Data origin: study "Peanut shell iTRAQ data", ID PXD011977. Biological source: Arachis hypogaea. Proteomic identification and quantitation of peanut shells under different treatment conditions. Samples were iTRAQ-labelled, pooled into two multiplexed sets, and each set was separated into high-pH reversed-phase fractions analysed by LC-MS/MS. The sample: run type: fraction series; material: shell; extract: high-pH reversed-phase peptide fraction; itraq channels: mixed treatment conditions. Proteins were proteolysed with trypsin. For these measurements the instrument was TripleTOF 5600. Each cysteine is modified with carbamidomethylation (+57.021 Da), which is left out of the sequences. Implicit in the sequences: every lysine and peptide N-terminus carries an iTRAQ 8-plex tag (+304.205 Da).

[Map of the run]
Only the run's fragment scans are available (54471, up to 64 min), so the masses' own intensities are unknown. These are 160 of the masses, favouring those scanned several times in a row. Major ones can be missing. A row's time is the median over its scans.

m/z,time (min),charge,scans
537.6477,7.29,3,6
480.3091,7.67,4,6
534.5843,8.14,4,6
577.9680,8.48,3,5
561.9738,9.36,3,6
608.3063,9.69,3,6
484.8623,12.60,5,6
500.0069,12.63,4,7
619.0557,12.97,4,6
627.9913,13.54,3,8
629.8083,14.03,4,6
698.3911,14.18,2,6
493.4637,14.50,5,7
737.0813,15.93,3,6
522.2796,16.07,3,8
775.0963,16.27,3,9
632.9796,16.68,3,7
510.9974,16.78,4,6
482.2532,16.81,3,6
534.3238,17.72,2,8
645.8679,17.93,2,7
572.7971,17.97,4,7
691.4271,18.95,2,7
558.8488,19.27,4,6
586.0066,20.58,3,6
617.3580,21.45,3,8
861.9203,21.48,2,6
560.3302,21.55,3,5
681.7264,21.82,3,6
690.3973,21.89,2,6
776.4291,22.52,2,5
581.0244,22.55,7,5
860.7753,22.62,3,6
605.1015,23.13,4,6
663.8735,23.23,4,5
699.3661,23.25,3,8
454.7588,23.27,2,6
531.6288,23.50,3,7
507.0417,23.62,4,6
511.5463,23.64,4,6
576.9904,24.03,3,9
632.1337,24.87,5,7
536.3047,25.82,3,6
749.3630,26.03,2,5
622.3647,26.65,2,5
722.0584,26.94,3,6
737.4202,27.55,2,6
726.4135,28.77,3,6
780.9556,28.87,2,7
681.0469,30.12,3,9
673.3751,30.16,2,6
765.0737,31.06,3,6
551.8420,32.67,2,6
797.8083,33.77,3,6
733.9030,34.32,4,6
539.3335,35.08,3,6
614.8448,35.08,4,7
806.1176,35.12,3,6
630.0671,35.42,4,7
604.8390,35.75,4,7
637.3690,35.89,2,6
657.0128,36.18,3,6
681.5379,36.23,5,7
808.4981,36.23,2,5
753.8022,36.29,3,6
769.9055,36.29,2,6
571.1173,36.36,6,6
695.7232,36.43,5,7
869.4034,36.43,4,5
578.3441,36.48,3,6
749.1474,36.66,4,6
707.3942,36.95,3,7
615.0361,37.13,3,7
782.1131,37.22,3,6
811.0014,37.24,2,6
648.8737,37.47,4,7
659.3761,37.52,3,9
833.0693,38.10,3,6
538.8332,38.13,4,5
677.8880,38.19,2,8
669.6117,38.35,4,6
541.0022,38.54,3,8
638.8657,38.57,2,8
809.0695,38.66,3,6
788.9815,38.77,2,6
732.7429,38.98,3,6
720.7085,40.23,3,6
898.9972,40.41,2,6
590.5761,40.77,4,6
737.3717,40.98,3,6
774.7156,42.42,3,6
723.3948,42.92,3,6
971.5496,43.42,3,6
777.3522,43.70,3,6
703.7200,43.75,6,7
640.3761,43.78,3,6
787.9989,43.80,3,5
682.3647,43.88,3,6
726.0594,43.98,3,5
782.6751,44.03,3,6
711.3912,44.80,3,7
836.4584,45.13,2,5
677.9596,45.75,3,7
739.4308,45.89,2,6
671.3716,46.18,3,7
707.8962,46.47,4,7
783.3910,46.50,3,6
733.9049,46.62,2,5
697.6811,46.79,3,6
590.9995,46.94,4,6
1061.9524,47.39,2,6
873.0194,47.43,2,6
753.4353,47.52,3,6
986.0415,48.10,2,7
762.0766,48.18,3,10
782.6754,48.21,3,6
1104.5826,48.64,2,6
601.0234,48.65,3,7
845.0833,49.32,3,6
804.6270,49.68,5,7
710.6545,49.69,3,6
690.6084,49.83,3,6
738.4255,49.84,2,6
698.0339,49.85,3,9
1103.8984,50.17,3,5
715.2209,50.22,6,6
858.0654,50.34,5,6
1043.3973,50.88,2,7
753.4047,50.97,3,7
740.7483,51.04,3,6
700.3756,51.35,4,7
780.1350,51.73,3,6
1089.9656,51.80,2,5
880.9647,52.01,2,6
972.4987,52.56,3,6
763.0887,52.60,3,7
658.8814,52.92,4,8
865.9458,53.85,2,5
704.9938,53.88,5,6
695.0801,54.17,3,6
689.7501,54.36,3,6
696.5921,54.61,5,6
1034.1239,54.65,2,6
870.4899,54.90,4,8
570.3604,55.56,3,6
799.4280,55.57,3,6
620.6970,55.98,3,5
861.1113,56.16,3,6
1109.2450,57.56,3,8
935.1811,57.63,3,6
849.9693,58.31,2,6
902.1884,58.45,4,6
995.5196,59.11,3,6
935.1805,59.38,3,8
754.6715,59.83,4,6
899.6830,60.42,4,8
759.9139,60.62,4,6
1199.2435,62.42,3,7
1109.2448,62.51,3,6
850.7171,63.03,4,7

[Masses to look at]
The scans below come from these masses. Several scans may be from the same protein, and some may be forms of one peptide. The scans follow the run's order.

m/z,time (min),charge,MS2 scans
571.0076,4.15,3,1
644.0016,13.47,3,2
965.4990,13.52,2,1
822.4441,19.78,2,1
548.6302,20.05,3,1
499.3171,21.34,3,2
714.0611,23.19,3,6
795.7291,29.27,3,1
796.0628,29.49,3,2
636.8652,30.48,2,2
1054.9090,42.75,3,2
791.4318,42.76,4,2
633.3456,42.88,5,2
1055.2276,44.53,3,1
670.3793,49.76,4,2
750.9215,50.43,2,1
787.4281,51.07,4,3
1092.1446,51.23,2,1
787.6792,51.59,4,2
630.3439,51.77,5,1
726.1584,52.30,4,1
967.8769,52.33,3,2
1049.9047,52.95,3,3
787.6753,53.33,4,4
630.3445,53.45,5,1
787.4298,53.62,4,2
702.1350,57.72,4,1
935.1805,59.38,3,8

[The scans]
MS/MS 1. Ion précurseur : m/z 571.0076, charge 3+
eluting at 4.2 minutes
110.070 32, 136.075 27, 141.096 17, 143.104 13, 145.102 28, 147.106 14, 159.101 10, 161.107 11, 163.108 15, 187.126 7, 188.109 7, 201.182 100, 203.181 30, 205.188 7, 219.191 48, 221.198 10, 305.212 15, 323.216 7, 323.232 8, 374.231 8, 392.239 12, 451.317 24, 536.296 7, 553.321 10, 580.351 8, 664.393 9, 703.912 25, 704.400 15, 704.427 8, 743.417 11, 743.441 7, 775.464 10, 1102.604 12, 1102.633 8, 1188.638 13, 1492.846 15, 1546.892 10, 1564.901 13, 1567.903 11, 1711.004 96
Explained peaks: 451.317 is y1, 580.351 is y2, 743.417 is y3, 392.239 is b1, 536.296 is b3, 1711.004 is precursor, 136.075 is imm. Y, 305.212 is whole tag
Candidate peptides:
* SSGKYEK (90%)
Protein: Adenosylhomocysteinase (Ahy_B03g061767, A0A444ZRU7)

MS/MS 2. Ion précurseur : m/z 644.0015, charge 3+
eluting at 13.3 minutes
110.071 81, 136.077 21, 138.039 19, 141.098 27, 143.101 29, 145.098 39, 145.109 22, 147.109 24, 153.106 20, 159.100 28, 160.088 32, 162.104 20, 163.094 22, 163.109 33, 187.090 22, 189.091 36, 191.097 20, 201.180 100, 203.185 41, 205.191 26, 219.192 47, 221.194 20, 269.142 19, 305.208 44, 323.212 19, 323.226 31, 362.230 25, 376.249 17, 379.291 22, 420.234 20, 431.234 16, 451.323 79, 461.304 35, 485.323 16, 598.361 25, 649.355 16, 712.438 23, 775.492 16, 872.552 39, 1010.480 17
Explained peaks: 451.323 is y1, 712.438 is y3, 420.234 is b1, 1010.480 is b6, 110.071 is imm. H
Candidate peptides:
* DFVNDDAHFNK (90%)
Protein: EF-hand domain-containing protein (Ahy_A01g003983, A0A445EUE7)

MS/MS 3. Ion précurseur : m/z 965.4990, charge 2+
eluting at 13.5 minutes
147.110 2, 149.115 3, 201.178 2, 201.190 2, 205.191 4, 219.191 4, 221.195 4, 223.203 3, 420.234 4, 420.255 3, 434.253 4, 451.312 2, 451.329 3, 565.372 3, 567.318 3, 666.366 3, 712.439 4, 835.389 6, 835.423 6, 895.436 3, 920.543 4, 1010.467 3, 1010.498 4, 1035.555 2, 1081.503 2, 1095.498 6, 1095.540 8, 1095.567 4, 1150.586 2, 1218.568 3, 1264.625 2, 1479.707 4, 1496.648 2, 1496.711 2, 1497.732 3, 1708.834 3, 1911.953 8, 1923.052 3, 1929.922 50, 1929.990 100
Same neutral mass as scan 2, in a different charge state and at about the same time. The peaks in common include scan 2's b1, b6, y1 and y3.
Explained peaks: 451.312 is y1, 565.372 is y2, 712.439 is y3, 920.543 is y5, 1035.555 is y6, 1150.586 is y7, 1264.625 is y8, 420.234 is b1, 567.318 is b2, 666.366 is b3, 895.436 is b5, 1010.467 is b6, 1081.503 is b7, 1218.568 is b8, 1479.707 is b10, 1929.990 is precursor
Candidate peptides:
* DFVNDDAHFNK (99%)
Protein: EF-hand domain-containing protein (Ahy_A01g003983, A0A445EUE7)

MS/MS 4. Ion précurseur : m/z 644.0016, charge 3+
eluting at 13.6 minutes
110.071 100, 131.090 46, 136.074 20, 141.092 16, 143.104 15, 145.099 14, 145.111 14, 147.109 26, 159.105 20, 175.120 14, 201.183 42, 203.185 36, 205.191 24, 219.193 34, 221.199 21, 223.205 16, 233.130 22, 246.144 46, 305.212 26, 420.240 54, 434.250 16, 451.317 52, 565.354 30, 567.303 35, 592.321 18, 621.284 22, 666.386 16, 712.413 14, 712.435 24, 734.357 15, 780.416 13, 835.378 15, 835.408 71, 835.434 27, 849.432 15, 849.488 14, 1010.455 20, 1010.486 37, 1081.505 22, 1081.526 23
The same precursor as scan 2 and at about the same time. Recurring here: scan 2's b1, b6, y1 and y3.
Explained peaks: 451.317 is y1, 565.354 is y2, 712.435 is y3, 849.488 is y4, 420.240 is b1, 567.303 is b2, 666.386 is b3, 780.416 is b4, 1010.486 is b6, 1081.505 is b7, 110.071 is imm. H, 305.212 is whole tag
Candidate peptides:
* DFVNDDAHFNK (99%)
Protein: EF-hand domain-containing protein (Ahy_A01g003983, A0A445EUE7)

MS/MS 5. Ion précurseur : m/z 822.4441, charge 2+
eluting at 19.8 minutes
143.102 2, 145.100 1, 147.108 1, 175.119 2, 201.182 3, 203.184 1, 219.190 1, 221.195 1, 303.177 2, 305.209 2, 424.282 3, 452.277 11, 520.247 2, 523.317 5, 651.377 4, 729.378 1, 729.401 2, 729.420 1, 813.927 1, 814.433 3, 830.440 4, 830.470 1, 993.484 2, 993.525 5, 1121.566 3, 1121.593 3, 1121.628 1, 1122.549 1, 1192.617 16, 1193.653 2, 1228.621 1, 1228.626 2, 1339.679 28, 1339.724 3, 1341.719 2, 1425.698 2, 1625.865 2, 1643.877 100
Explained peaks: 175.119 is y1, 303.177 is y3, 729.401 is y8, 830.440 is y9, 993.525 is y10, 1121.566 is y11, 1192.617 is y12, 452.277 is b1, 523.317 is b2, 651.377 is b3, 814.433 is b4, 1228.626 is b9, 1341.719 is b10, 424.282 is a1, 813.927 is precursor-17^2+, 1643.877 is precursor
Candidate peptides:
* FAQYTGANAIAGR (99%)
Protein: Small ribosomal subunit protein uS2 (Ahy_A02g009225, A0A445EGE9)

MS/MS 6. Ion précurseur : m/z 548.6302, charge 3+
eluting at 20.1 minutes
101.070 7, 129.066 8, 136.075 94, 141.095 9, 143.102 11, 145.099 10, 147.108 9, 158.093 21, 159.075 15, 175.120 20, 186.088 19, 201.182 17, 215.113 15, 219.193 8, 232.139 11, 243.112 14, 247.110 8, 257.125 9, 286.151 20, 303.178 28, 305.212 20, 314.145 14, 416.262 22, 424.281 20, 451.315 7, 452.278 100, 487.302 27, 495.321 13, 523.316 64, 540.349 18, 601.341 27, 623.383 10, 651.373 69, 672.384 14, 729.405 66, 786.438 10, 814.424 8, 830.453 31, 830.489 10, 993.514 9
Same neutral mass as scan 5, at another charge and at about the same time. Recurring here: scan 5's b2, b3, b4, y1, y3, y8, y9 and y10.
Explained peaks: 175.120 is y1, 232.139 is y2, 303.178 is y3, 416.262 is y4, 487.302 is y5, 601.341 is y6, 672.384 is y7, 729.405 is y8, 830.453 is y9, 993.514 is y10, 452.278 is b1, 523.316 is b2, 651.373 is b3, 814.424 is b4, 158.093 is y1-17, 215.113 is y2-17, 286.151 is y3-17, 424.281 is a1, 495.321 is a2, 623.383 is a3, 129.066 is GA internal, 159.075 is TG internal, 186.088 is AN internal, 257.125 is ANA internal, 314.145 is GANA internal, 101.070 is imm. Q, 136.075 is imm. Y, 305.212 is whole tag
Candidate peptides:
* FAQYTGANAIAGR (99%)
Protein: Small ribosomal subunit protein uS2 (Ahy_A02g009225, A0A445EGE9)

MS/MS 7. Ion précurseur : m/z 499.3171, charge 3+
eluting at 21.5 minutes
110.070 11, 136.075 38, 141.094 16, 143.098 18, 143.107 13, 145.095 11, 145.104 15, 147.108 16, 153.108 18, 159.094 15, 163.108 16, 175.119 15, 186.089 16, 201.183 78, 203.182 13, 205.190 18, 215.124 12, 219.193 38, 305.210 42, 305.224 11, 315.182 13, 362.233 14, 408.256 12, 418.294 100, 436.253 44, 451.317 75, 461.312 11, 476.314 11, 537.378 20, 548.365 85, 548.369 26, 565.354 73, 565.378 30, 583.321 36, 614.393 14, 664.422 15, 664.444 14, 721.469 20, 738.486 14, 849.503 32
Explained peaks: 451.317 is y1, 548.369 is y2, 418.294 is b1, 565.354 is b2, 849.503 is b5, 537.378 is a2, 305.210 is whole tag
Candidate peptides:
* LFIGNVPK (55%)
* LFVGQVPK (10%)
The evidence is split between these peptides.

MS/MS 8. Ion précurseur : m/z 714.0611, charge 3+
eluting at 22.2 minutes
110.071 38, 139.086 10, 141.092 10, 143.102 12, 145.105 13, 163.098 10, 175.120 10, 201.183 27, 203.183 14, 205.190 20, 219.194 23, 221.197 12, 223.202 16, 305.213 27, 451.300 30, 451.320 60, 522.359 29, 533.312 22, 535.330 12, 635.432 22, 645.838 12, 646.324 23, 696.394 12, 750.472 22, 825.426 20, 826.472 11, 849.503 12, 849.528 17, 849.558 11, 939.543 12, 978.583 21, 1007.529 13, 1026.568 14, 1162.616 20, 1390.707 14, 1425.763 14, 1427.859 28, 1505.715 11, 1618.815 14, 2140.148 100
Explained peaks: 451.320 is y1, 750.472 is y4, 849.528 is y5, 978.583 is y6, 533.312 is y7^2+, 1162.616 is b8, 646.324 is b9^2+, 1390.707 is b10, 305.213 is whole tag
Candidate peptides:
* LQNGSDRSEVVAEK (90%)
Protein: DUF4005 domain-containing protein (Ahy_B05g077878, A0A444Z5S4)

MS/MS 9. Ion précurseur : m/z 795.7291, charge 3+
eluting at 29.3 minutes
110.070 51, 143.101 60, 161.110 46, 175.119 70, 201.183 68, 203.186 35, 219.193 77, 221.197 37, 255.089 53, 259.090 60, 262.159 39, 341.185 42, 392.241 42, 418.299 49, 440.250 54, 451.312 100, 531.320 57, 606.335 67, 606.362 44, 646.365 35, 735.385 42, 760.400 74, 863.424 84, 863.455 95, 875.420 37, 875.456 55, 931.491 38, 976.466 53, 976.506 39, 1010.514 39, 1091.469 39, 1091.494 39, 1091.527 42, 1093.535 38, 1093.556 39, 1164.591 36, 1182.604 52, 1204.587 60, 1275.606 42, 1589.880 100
Explained peaks: 175.119 is y1, 531.320 is y5, 760.400 is y7, 392.241 is b1, 606.335 is b3, 735.385 is b4, 863.455 is b5, 1010.514 is b6, 1182.604 is b8, 1093.556 is b7-18, 1164.591 is b8-18
Candidate peptides:
* SVDEQFTALDTNNDGVLSR (99%)
Protein: EF-hand domain-containing protein (Ahy_A01g003983, A0A445EUE7)

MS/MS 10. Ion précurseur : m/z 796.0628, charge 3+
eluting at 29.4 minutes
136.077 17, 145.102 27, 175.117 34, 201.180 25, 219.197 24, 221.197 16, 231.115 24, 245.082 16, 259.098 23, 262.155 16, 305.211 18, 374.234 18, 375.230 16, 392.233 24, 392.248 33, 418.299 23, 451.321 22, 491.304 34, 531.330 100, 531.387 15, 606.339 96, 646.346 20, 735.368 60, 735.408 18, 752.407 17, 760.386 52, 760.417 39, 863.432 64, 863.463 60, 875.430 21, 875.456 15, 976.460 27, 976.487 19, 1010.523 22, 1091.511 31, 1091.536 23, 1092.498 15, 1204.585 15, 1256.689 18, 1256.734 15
Against scan 9, this peptide measures about 1.00 Da heavier. Recurring here: scan 9's b1, b3, b4, b6, y1, y5 and y7.
Explained peaks: 175.117 is y1, 262.155 is y2, 375.230 is y3, 531.330 is y5, 646.346 is y6, 760.386 is y7, 875.430 is y8, 976.460 is y9, 1091.511 is y10, 1204.585 is y11, 392.248 is b1, 491.304 is b2, 606.339 is b3, 735.368 is b4, 863.432 is b5, 1010.523 is b6, 305.211 is whole tag
Candidate peptides:
* SVDEQFTALDTN[Deamidated]NDGVLSR (95%)
Protein: EF-hand domain-containing protein (Ahy_A01g003983, A0A445EUE7)

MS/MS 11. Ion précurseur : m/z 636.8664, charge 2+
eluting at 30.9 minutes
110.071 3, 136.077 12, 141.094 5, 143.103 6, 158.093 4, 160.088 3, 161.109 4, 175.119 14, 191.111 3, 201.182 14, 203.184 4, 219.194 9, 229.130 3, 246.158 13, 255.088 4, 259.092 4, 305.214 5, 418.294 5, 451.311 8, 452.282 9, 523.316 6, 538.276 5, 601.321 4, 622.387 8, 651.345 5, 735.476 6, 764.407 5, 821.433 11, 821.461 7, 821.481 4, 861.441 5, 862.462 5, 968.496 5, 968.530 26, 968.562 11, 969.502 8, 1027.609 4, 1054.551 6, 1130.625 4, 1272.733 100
Explained peaks: 175.119 is y1, 246.158 is y2, 651.345 is y5, 821.461 is y7, 452.282 is b1, 523.316 is b2, 622.387 is b3, 735.476 is b4, 158.093 is y1-17, 229.130 is y2-17, 1272.733 is precursor, 136.077 is imm. Y, 305.214 is whole tag
Candidate peptides:
* FAVLYEAR (99%)
Protein: THUMP domain-containing protein (Ahy_A05g024750, A0A445D7C4)

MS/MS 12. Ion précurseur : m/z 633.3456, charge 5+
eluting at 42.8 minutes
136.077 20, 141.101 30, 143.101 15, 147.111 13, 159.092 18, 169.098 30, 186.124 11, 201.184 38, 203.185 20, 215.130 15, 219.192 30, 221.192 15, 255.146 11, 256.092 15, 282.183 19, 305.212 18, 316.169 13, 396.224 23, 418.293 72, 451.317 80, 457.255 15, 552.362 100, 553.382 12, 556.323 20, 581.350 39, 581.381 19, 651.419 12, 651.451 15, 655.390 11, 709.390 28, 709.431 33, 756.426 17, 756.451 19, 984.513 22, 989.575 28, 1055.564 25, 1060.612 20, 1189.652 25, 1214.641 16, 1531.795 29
Explained peaks: 451.317 is y1, 552.362 is y2, 418.293 is b1, 581.350 is b2, 709.431 is b3, 984.513 is b5, 1055.564 is b6, 282.183 is PAI internal, 396.224 is PAIN internal, 136.077 is imm. Y, 305.212 is whole tag
Candidate peptides:
* LYQM[Oxidation]QAN[Deamidated]GTLLFPAINVNDSVTK (40%)
* LYQM[Oxidation]QANGTLLFPAIN[Deamidated]VNDSVTK (15%)
* LYQM[Oxidation]QANGTLLFPAINVN[Deamidated]DSVTK (5%)
* LYQM[Oxidation]QANGTLLFPAINVNDSVTK picked at isotope +1 (5%)
Protein: Adenosylhomocysteinase (Ahy_B03g061767, A0A444ZRU7), if the peptide is right

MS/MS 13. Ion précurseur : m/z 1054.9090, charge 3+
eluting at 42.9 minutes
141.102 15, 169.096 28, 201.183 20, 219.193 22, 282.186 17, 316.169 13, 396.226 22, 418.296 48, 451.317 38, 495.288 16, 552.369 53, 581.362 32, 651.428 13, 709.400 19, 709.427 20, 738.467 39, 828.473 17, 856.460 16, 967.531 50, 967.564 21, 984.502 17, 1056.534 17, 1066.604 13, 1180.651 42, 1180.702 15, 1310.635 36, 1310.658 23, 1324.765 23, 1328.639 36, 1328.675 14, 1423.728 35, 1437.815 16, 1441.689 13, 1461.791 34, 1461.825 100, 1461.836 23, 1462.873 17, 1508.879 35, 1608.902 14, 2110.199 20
Explained peaks: 451.317 is y1, 552.369 is y2, 651.428 is y3, 738.467 is y4, 967.531 is y6, 1066.604 is y7, 1180.651 is y8, 1461.825 is y11, 1608.902 is y12, 418.296 is b1, 581.362 is b2, 709.427 is b3, 856.460 is b4, 984.502 is b5, 1328.639 is b9, 1310.635 is b9-18, 1423.728 is b10-18, 141.102 is PA-28 internal, 169.096 is PA internal, 396.226 is PAIN internal
Candidate peptides:
* LYQM[Oxidation]QAN[Deamidated]GTLLFPAINVNDSVTK (50%)
* LYQM[Oxidation]Q[Deamidated]ANGTLLFPAINVNDSVTK (5%)
The site of the modification is ambiguous.
Protein: Adenosylhomocysteinase (Ahy_B03g061767, A0A444ZRU7), if the peptide is right

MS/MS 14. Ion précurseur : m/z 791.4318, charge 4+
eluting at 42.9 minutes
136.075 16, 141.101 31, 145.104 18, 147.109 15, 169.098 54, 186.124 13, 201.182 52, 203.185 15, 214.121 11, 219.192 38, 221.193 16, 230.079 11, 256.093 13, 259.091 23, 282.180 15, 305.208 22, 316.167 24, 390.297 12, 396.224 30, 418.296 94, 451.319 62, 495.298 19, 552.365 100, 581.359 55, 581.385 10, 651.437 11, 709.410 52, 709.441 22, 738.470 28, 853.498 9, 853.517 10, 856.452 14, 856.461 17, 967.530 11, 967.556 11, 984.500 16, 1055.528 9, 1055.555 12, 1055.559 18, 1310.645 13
Explained peaks: 451.319 is y1, 552.365 is y2, 651.437 is y3, 738.470 is y4, 853.498 is y5, 967.530 is y6, 418.296 is b1, 581.359 is b2, 709.410 is b3, 856.452 is b4, 984.500 is b5, 1055.555 is b6, 1310.645 is b9-18, 390.297 is a1, 141.101 is PA-28 internal, 169.098 is PA internal, 230.079 is ND internal, 282.180 is PAI internal, 316.167 is FPA internal, 396.224 is PAIN internal, 136.075 is imm. Y
Candidate peptides:
* LYQM[Oxidation]QAN[Deamidated]GTLLFPAINVNDSVTK (75%)
* LYQM[Oxidation]QANGTLLFPAINVNDSVTK picked at isotope +1 (5%)
* LYQM[Oxidation]QANGTLLFPAIN[Deamidated]VNDSVTK (5%)
Protein: Adenosylhomocysteinase (Ahy_B03g061767, A0A444ZRU7)

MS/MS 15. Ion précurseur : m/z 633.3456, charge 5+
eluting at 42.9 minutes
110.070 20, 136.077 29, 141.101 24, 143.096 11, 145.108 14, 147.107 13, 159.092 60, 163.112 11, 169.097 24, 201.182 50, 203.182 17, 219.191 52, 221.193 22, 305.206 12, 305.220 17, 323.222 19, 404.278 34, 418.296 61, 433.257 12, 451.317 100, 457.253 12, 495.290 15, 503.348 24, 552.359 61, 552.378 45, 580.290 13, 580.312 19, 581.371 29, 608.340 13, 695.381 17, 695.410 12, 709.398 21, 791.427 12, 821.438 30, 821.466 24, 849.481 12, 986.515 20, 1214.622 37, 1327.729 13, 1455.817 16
Explained peaks: 451.317 is y1, 552.359 is y2, 418.296 is b1, 581.371 is b2, 791.427 is precursor^4+, 495.290 is PAINV internal, 136.077 is imm. Y
Candidate peptides:
* LYQM[Oxidation]QAN[Deamidated]GTLLFPAINVNDSVTK (30%)
* LYQM[Oxidation]QANGTLLFPAIN[Deamidated]VNDSVTK (5%)
Protein: Adenosylhomocysteinase (Ahy_B03g061767, A0A444ZRU7), if the peptide is right

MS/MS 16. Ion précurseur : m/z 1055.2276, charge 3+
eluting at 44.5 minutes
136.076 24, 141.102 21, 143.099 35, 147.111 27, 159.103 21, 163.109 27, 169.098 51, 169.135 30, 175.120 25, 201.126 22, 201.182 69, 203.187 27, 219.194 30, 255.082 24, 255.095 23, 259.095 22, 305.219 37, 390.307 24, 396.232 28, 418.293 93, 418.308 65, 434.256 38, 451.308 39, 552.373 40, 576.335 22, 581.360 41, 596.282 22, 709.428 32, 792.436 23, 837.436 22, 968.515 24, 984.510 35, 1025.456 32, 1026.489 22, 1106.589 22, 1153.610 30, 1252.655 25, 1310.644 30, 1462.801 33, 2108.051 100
Explained peaks: 552.373 is y2, 968.515 is y6, 1462.801 is y11, 418.293 is b1, 581.360 is b2, 709.428 is b3, 984.510 is b5, 1310.644 is b9-18, 390.307 is a1, 136.076 is imm. Y
Candidate peptides:
* LYQM[Oxidation]QAN[Deamidated]GTLLFPAINVN[Deamidated]DSVTK (75%)
Protein: Adenosylhomocysteinase (Ahy_B03g061767, A0A444ZRU7), if the peptide is right

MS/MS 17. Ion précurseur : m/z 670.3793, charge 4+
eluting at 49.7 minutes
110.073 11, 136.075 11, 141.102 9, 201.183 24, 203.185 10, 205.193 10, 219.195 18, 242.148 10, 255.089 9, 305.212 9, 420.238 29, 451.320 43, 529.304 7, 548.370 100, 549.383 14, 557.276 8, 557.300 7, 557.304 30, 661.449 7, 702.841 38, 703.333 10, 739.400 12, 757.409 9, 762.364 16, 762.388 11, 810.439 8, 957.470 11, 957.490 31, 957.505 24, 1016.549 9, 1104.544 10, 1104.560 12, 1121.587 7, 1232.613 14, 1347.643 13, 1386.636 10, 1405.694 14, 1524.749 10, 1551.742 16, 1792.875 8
Explained peaks: 451.320 is y1, 1016.549 is b6, 110.073 is imm. H, 305.212 is whole tag
Candidate peptides:
* AHNFLEVGAASLLVGDLESK (60%)
* WSSVVVAAAHEPFPSFLPK picked at isotope +1 (5%)
The evidence is split between these peptides.
Protein: Uncharacterized protein (Ahy_A04g017196, A0A445DAB2), if the peptide is right
Probably mixed in: DHISAEFQDGFLQIIIPK/4 at m/z 670.63, with 548.370 is y2, 557.300 is b2, 757.409 is b4, 957.490 is b6, 1104.560 is b7, 1347.643 is b9, 1551.742 is b11, 1792.875 is b13

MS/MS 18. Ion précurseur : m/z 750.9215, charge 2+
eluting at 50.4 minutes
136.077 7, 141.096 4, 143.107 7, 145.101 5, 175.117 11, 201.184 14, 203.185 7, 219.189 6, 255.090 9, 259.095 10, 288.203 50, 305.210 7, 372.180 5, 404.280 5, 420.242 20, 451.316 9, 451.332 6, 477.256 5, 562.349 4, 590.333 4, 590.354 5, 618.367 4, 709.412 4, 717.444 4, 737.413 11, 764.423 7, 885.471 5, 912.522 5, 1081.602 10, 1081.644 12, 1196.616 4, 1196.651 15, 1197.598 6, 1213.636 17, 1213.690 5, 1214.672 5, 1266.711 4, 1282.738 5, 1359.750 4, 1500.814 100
Explained peaks: 175.117 is y1, 288.203 is y2, 764.423 is y6, 1081.602 is y9, 420.242 is b1, 477.256 is b2, 590.354 is b3, 737.413 is b4, 1213.636 is b8, 562.349 is a3, 305.210 is whole tag
Candidate peptides:
* DGLFFLTDLR (99%)
Protein: Zeaxanthin epoxidase, chloroplastic (Ahy_B01g052743, A0A445AQE0)

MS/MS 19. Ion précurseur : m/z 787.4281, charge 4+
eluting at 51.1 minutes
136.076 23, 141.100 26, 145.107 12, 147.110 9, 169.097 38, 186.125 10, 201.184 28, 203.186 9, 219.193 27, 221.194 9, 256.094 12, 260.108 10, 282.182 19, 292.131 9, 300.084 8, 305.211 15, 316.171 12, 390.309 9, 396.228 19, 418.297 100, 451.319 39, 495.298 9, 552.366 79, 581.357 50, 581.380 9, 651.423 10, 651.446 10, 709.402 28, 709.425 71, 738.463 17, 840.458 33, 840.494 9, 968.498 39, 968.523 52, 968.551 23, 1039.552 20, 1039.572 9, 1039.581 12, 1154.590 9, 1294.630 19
Explained peaks: 451.319 is y1, 552.366 is y2, 651.423 is y3, 738.463 is y4, 968.551 is y15^2+, 418.297 is b1, 581.357 is b2, 709.425 is b3, 840.458 is b4, 968.523 is b5, 1039.552 is b6, 1154.590 is b7, 1294.630 is b9-18, 390.309 is a1, 141.100 is PA-28 internal, 169.097 is PA internal, 260.108 is QM internal, 282.182 is PAI internal, 292.131 is YQ internal, 136.076 is imm. Y, 305.211 is whole tag
Candidate peptides:
* LYQMQAN[Deamidated]GTLLFPAINVNDSVTK (95%)
Protein: Adenosylhomocysteinase (Ahy_B03g061767, A0A444ZRU7)

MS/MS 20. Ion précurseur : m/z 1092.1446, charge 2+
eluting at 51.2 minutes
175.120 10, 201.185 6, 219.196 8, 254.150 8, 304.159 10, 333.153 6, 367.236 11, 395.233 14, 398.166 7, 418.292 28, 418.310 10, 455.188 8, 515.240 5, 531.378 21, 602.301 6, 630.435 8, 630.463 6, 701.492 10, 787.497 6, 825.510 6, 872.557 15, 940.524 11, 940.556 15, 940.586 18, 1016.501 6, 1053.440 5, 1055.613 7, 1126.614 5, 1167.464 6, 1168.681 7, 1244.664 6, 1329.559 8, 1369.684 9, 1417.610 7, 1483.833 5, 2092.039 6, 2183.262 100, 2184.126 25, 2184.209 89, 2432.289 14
Explained peaks: 175.120 is y1, 1126.614 is y10, 1369.684 is y12, 418.292 is b1, 531.378 is b2, 630.435 is b3, 701.492 is b4, 2183.262 is precursor
Candidate peptides:
* IIVAIENPQDIIVQSAR (85%)
Protein: Small ribosomal subunit protein uS2 (Ahy_A02g009225, A0A445EGE9)

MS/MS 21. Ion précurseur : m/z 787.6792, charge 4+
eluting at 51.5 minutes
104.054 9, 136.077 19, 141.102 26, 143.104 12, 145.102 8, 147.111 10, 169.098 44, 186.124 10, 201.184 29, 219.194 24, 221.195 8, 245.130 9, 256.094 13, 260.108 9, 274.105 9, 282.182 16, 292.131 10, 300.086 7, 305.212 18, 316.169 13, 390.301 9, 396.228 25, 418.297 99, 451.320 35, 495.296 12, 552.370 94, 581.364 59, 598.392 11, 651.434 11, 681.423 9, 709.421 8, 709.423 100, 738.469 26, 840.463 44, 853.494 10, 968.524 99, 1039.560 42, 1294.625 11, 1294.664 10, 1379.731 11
Explained peaks: 451.320 is y1, 552.370 is y2, 651.434 is y3, 738.469 is y4, 853.494 is y5, 418.297 is b1, 581.364 is b2, 709.421 is b3, 840.463 is b4, 968.524 is b5, 1039.560 is b6, 390.301 is a1, 681.423 is a3, 141.102 is PA-28 internal, 169.098 is PA internal, 245.130 is FP internal, 256.094 is N[Deamidated]GT-18 internal, 260.108 is QM internal, 274.105 is N[Deamidated]GT internal, 282.182 is PAI internal, 292.131 is YQ internal, 316.169 is FPA internal, 396.228 is PAIN internal, 495.296 is PAINV internal, 104.054 is imm. M, 136.077 is imm. Y, 305.212 is whole tag
Candidate peptides:
* LYQMQAN[Deamidated]GTLLFPAINVN[Deamidated]DSVTK (30%)
* LYQMQAN[Deamidated]GTLLFPAIN[Deamidated]VNDSVTK (25%)
* LYQMQAN[Deamidated]GTLLFPAINVNDSVTK picked at isotope +1 (25%)
* LYQMQANGTLLFPAINVN[Deamidated]DSVTK picked at isotope +1 (5%)
Protein: Adenosylhomocysteinase (Ahy_B03g061767, A0A444ZRU7)

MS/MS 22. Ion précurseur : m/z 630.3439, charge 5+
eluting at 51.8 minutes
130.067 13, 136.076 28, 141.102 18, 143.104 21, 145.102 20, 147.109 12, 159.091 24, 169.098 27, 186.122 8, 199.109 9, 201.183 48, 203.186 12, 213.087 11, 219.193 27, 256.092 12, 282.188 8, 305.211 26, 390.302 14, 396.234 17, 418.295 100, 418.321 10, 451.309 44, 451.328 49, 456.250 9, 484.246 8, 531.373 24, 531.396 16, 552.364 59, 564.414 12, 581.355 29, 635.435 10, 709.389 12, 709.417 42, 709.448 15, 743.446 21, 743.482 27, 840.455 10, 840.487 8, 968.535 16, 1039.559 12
Explained peaks: 552.364 is y2, 418.295 is b1, 581.355 is b2, 709.417 is b3, 840.455 is b4, 1039.559 is b6, 390.302 is a1, 136.076 is imm. Y, 305.211 is whole tag
Candidate peptides:
* LYQMQAN[Deamidated]GTLLFPAIN[Deamidated]VNDSVTK (35%)
* LYQMQAN[Deamidated]GTLLFPAINVNDSVTK picked at isotope +1 (20%)
* LYQMQAN[Deamidated]GTLLFPAINVN[Deamidated]DSVTK (20%)
Protein: Adenosylhomocysteinase (Ahy_B03g061767, A0A444ZRU7), if the peptide is right

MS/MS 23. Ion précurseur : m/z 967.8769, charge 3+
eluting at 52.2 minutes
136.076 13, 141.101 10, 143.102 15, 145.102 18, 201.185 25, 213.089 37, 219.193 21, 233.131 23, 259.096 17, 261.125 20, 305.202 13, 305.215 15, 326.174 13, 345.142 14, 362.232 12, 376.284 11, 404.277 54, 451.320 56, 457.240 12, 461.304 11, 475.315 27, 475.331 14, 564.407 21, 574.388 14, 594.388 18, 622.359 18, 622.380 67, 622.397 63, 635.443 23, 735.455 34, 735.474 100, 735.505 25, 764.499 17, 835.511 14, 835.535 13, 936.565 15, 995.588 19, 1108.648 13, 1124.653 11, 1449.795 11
Explained peaks: 451.320 is y1, 564.407 is y2, 635.443 is y3, 835.511 is y5, 936.565 is y6, 1124.653 is y8, 1449.795 is y11, 404.277 is b1, 475.315 is b2, 622.380 is b3, 735.474 is b4, 995.588 is b6, 376.284 is a1, 594.388 is a3, 213.089 is DP internal, 233.131 is PY-28 internal, 261.125 is PY internal, 345.142 is TAGD internal, 136.076 is imm. Y, 305.215 is whole tag
Candidate peptides:
* VAFIPYITAGDPDLSTTAEALK (99%)
Protein: Uncharacterized protein (Ahy_B06g079924, A0A444YGL9)

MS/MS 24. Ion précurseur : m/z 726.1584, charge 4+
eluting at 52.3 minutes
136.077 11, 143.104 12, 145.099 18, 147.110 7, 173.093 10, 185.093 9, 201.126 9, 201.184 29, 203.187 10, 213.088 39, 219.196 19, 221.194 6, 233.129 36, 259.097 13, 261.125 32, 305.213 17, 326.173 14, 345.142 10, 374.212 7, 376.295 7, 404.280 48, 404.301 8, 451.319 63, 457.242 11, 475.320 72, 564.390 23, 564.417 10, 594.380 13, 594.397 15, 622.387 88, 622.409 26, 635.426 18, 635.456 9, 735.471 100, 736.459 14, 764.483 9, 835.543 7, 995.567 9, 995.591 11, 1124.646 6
The same neutral mass as scan 23, in a different charge state and at about the same time. Recurring here: scan 23's b1, b2, b3, b4, b6, y1 and y8.
Explained peaks: 451.319 is y1, 764.483 is y4, 1124.646 is y8, 404.280 is b1, 475.320 is b2, 622.387 is b3, 735.471 is b4, 995.591 is b6, 594.397 is a3, 145.099 is TA-28 internal, 173.093 is TA internal, 185.093 is DP-28 internal, 213.088 is DP internal, 233.129 is PY-28 internal, 261.125 is PY internal, 326.173 is PDL internal, 345.142 is TAGD internal, 136.077 is imm. Y, 305.213 is whole tag
Candidate peptides:
* VAFIPYITAGDPDLSTTAEALK (90%)
Protein: Uncharacterized protein (Ahy_B06g079924, A0A444YGL9)

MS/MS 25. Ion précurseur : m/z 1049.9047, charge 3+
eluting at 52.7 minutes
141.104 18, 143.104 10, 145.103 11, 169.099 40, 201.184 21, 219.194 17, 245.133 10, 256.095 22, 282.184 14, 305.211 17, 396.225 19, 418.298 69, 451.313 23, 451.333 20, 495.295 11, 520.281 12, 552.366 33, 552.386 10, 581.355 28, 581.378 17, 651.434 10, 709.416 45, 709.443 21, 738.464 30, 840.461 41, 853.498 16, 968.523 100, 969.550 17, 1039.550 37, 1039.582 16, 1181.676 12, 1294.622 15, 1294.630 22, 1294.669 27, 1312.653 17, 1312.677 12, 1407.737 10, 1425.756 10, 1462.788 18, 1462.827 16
Explained peaks: 451.313 is y1, 552.366 is y2, 651.434 is y3, 738.464 is y4, 853.498 is y5, 1462.788 is y11, 418.298 is b1, 581.355 is b2, 709.416 is b3, 840.461 is b4, 968.523 is b5, 1039.550 is b6, 1312.653 is b9, 1425.756 is b10, 1294.630 is b9-18, 1407.737 is b10-18, 141.104 is PA-28 internal, 169.099 is PA internal, 396.225 is PAIN internal, 495.295 is PAINV internal, 305.211 is whole tag
Candidate peptides:
* LYQMQAN[Deamidated]GTLLFPAINVN[Deamidated]DSVTK (45%)
* LYQMQAN[Deamidated]GTLLFPAIN[Deamidated]VNDSVTK (30%)
* LYQMQAN[Deamidated]GTLLFPAINVNDSVTK picked at isotope +1 (20%)
Protein: Adenosylhomocysteinase (Ahy_B03g061767, A0A444ZRU7)

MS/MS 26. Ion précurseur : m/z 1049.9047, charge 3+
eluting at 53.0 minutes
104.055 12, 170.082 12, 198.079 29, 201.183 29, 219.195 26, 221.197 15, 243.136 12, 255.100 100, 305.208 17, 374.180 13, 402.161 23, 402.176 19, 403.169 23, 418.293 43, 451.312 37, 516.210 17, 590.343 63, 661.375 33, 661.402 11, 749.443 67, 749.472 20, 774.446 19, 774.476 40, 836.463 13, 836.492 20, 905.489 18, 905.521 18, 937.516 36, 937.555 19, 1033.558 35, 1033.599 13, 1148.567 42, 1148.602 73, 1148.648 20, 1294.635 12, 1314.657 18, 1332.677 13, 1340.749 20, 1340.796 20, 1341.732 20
Explained peaks: nothing assigned
Candidate peptides: unknown

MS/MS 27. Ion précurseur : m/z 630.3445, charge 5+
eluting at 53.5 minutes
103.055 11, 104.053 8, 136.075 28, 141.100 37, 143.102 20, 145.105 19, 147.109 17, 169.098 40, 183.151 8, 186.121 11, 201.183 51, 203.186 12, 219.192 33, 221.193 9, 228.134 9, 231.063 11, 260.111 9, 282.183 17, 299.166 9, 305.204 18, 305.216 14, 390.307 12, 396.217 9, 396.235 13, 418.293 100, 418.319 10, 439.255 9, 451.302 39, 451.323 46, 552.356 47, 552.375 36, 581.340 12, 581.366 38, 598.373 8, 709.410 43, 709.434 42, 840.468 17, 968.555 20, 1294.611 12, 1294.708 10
Explained peaks: 451.323 is y1, 552.375 is y2, 1294.708 is y9, 418.293 is b1, 581.366 is b2, 709.410 is b3, 840.468 is b4, 390.307 is a1, 282.183 is PAI internal, 104.053 is imm. M, 136.075 is imm. Y, 305.216 is whole tag
Candidate peptides:
* LYQMQAN[Deamidated]GTLLFPAIN[Deamidated]VNDSVTK (35%)
* LYQMQAN[Deamidated]GTLLFPAINVNDSVTK picked at isotope +1 (20%)
* LYQMQAN[Deamidated]GTLLFPAINVN[Deamidated]DSVTK (20%)
Protein: Adenosylhomocysteinase (Ahy_B03g061767, A0A444ZRU7), if the peptide is right

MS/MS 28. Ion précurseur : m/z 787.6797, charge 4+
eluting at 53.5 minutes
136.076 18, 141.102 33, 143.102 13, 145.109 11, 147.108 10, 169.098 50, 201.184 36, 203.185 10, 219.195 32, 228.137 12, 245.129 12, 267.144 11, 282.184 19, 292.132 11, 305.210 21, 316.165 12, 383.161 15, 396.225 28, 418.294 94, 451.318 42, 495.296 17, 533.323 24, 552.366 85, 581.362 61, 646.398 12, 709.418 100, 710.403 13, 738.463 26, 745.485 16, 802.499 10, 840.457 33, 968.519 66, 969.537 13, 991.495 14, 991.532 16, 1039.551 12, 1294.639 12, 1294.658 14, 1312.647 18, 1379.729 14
Explained peaks: 451.318 is y1, 552.366 is y2, 738.463 is y4, 418.294 is b1, 581.362 is b2, 709.418 is b3, 840.457 is b4, 968.519 is b5, 1039.551 is b6, 1312.647 is b9, 1294.639 is b9-18, 141.102 is PA-28 internal, 169.098 is PA internal, 245.129 is FP internal, 316.165 is FPA internal, 396.225 is PAIN internal, 136.076 is imm. Y, 305.210 is whole tag
Candidate peptides:
* LYQMQAN[Deamidated]GTLLFPAINVNDSVTK picked at isotope +1 (35%)
* LYQMQAN[Deamidated]GTLLFPAIN[Deamidated]VNDSVTK (25%)
* LYQMQAN[Deamidated]GTLLFPAINVN[Deamidated]DSVTK (25%)
Protein: Adenosylhomocysteinase (Ahy_B03g061767, A0A444ZRU7)

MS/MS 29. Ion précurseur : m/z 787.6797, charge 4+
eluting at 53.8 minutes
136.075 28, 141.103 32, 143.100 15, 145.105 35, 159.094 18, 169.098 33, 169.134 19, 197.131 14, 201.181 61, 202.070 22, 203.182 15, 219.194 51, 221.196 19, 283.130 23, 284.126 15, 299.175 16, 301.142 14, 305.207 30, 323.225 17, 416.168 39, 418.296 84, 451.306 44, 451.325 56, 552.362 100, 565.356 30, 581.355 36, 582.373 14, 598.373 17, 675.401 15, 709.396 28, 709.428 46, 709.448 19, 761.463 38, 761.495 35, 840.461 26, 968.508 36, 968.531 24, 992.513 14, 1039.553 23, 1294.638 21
Explained peaks: 451.325 is y1, 552.362 is y2, 418.296 is b1, 581.355 is b2, 709.428 is b3, 840.461 is b4, 968.508 is b5, 1039.553 is b6, 1294.638 is b9-18, 136.075 is imm. Y
Candidate peptides:
* LYQMQAN[Deamidated]GTLLFPAINVNDSVTK picked at isotope +1 (35%)
* LYQMQAN[Deamidated]GTLLFPAIN[Deamidated]VNDSVTK (25%)
* LYQMQAN[Deamidated]GTLLFPAINVN[Deamidated]DSVTK (20%)
Protein: Adenosylhomocysteinase (Ahy_B03g061767, A0A444ZRU7), if the peptide is right

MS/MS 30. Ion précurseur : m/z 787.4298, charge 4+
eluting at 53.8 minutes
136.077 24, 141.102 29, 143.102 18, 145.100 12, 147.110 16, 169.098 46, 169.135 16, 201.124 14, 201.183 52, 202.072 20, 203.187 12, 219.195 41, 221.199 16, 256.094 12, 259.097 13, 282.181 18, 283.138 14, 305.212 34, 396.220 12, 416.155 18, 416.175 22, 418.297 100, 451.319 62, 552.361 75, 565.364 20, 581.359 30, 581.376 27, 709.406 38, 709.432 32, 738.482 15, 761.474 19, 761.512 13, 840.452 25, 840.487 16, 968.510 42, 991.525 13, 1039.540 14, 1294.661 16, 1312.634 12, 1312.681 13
Same precursor as scan 19, but 3 min later. Recurring here: scan 19's b1, b2, b4, b5, b6, y1 and y2.
Explained peaks: 451.319 is y1, 552.361 is y2, 418.297 is b1, 581.359 is b2, 709.406 is b3, 840.452 is b4, 968.510 is b5, 1039.540 is b6, 1312.634 is b9, 1294.661 is b9-18, 282.181 is PAI internal, 396.220 is PAIN internal, 416.175 is VNDS internal, 136.077 is imm. Y, 305.212 is whole tag
Candidate peptides:
* LYQMQAN[Deamidated]GTLLFPAINVNDSVTK (80%)
Protein: Adenosylhomocysteinase (Ahy_B03g061767, A0A444ZRU7), if the peptide is right

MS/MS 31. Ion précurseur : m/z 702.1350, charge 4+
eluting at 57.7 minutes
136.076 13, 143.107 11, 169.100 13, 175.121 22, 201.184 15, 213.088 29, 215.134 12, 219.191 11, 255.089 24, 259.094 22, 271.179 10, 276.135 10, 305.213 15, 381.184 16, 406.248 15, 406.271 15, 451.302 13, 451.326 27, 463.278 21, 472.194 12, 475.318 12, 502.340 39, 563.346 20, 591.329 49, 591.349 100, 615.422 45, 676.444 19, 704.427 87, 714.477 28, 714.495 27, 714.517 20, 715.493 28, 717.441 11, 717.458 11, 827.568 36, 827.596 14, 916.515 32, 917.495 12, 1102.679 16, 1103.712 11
Explained peaks: 175.121 is y1, 502.340 is y4, 615.422 is y5, 714.495 is y6, 827.568 is y7, 1102.679 is y9, 406.271 is b1, 463.278 is b2, 591.349 is b3, 704.427 is b4, 916.515 is b6, 271.179 is y2-17, 563.346 is a3, 169.100 is PA internal, 213.088 is PD internal, 276.135 is FQ internal, 305.213 is whole tag, 715.493 is y6 isotope
Candidate peptides:
* TGQLPDPASTDN[Deamidated]AEFQIVLTIIR picked at isotope +1 (70%)
* TGQLPDPASTDNAEFQ[Deamidated]IVLTIIR picked at isotope +1 (15%)
Protein: Adenosylhomocysteinase (Ahy_B03g061767, A0A444ZRU7)

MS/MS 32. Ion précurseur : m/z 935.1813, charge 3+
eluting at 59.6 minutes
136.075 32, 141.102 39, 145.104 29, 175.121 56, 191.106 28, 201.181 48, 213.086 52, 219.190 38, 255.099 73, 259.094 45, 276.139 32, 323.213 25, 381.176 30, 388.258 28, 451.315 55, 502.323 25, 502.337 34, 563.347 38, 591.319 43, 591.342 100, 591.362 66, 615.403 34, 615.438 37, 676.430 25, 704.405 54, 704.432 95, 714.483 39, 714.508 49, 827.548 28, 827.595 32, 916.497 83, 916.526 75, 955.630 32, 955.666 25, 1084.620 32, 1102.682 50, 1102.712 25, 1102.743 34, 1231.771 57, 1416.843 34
Explained peaks: 175.121 is y1, 502.337 is y4, 714.483 is y6, 955.630 is y8, 1102.712 is y9, 1416.843 is y12, 591.342 is b3, 704.432 is b4, 916.497 is b6, 563.347 is a3, 676.430 is a4, 381.176 is PDPA internal
Candidate peptides:
* TGQLPDPASTDNAEFQIVLTIIR (90%)
Protein: Adenosylhomocysteinase (Ahy_B03g061767, A0A444ZRU7)

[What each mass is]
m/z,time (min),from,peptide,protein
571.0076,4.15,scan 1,SSGKYEK,Adenosylhomocysteinase (A0A444ZRU7)
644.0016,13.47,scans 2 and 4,DFVNDDAHFNK,EF-hand domain-containing protein (A0A445EUE7)
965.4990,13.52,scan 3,DFVNDDAHFNK,EF-hand domain-containing protein (A0A445EUE7)
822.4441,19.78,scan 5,FAQYTGANAIAGR,Small ribosomal subunit protein uS2 (A0A445EGE9)
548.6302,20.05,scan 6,FAQYTGANAIAGR,Small ribosomal subunit protein uS2 (A0A445EGE9)
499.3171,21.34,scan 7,LFIGNVPK (uncertain),-
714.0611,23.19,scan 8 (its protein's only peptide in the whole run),LQNGSDRSEVVAEK,DUF4005 domain-containing protein (A0A444Z5S4) (rests on one peptide)
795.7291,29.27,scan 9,SVDEQFTALDTNNDGVLSR,EF-hand domain-containing protein (A0A445EUE7)
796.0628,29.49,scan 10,SVDEQFTALDTN[Deamidated]NDGVLSR,EF-hand domain-containing protein (A0A445EUE7)
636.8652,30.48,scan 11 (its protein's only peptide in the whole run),FAVLYEAR,THUMP domain-containing protein (A0A445D7C4) (rests on one peptide)
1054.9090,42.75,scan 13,LYQM[Oxidation]QAN[Deamidated]GTLLFPAINVNDSVTK (only a guess),"Adenosylhomocysteinase (A0A444ZRU7), if the peptide is right"
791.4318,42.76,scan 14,LYQM[Oxidation]QAN[Deamidated]GTLLFPAINVNDSVTK (modification uncertain),Adenosylhomocysteinase (A0A444ZRU7)
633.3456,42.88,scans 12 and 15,LYQM[Oxidation]QAN[Deamidated]GTLLFPAINVNDSVTK (only a guess),"Adenosylhomocysteinase (A0A444ZRU7), if the peptide is right"
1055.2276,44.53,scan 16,LYQM[Oxidation]QAN[Deamidated]GTLLFPAINVN[Deamidated]DSVTK (uncertain),"Adenosylhomocysteinase (A0A444ZRU7), if the peptide is right"
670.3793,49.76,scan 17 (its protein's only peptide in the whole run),AHNFLEVGAASLLVGDLESK (uncertain),"Uncharacterized protein (A0A445DAB2), if the peptide is right (rests on one peptide)"
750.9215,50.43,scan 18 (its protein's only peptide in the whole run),DGLFFLTDLR,"Zeaxanthin epoxidase, chloroplastic (A0A445AQE0) (rests on one peptide)"
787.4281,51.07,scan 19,LYQMQAN[Deamidated]GTLLFPAINVNDSVTK,Adenosylhomocysteinase (A0A444ZRU7)
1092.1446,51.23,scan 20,IIVAIENPQDIIVQSAR,Small ribosomal subunit protein uS2 (A0A445EGE9)
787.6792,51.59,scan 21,LYQMQAN[Deamidated]GTLLFPAINVN[Deamidated]DSVTK (modification uncertain),Adenosylhomocysteinase (A0A444ZRU7)
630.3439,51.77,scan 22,LYQMQAN[Deamidated]GTLLFPAIN[Deamidated]VNDSVTK (only a guess),"Adenosylhomocysteinase (A0A444ZRU7), if the peptide is right"
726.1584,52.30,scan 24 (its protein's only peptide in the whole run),VAFIPYITAGDPDLSTTAEALK,Uncharacterized protein (A0A444YGL9) (rests on one peptide)
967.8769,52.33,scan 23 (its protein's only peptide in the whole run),VAFIPYITAGDPDLSTTAEALK,Uncharacterized protein (A0A444YGL9) (rests on one peptide)
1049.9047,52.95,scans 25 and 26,LYQMQAN[Deamidated]GTLLFPAINVN[Deamidated]DSVTK (modification uncertain),Adenosylhomocysteinase (A0A444ZRU7)
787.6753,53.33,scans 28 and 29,LYQMQAN[Deamidated]GTLLFPAINVNDSVTK picked at isotope +1 (only a guess),"Adenosylhomocysteinase (A0A444ZRU7), if the peptide is right"
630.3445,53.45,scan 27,LYQMQAN[Deamidated]GTLLFPAIN[Deamidated]VNDSVTK (only a guess),"Adenosylhomocysteinase (A0A444ZRU7), if the peptide is right"
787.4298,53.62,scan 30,LYQMQAN[Deamidated]GTLLFPAINVNDSVTK (uncertain),"Adenosylhomocysteinase (A0A444ZRU7), if the peptide is right"
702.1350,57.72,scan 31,TGQLPDPASTDN[Deamidated]AEFQIVLTIIR picked at isotope +1 (uncertain),Adenosylhomocysteinase (A0A444ZRU7)
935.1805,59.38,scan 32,TGQLPDPASTDNAEFQIVLTIIR,Adenosylhomocysteinase (A0A444ZRU7)

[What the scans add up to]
- Scans 1, 14, 19, 21, 25, 28, 31 and 32: 3 peptides of Adenosylhomocysteinase (Ahy_B03g061767, A0A444ZRU7). These scans cover residues 160-182, 213-235 and 428-434 of its 485 residues. Scans 12, 13, 15, 16, 22, 27, 29 and 30 may belong here too.
- Scans 2, 3, 4, 9 and 10: 2 peptides of EF-hand domain-containing protein (Ahy_A01g003983, A0A445EUE7). These scans cover residues 361-390 of its 488 residues.
- Scans 5, 6 and 20: 2 peptides of Small ribosomal subunit protein uS2 (Ahy_A02g009225, A0A445EGE9). These scans cover residues 98-110 and 372-388 of its 950 residues.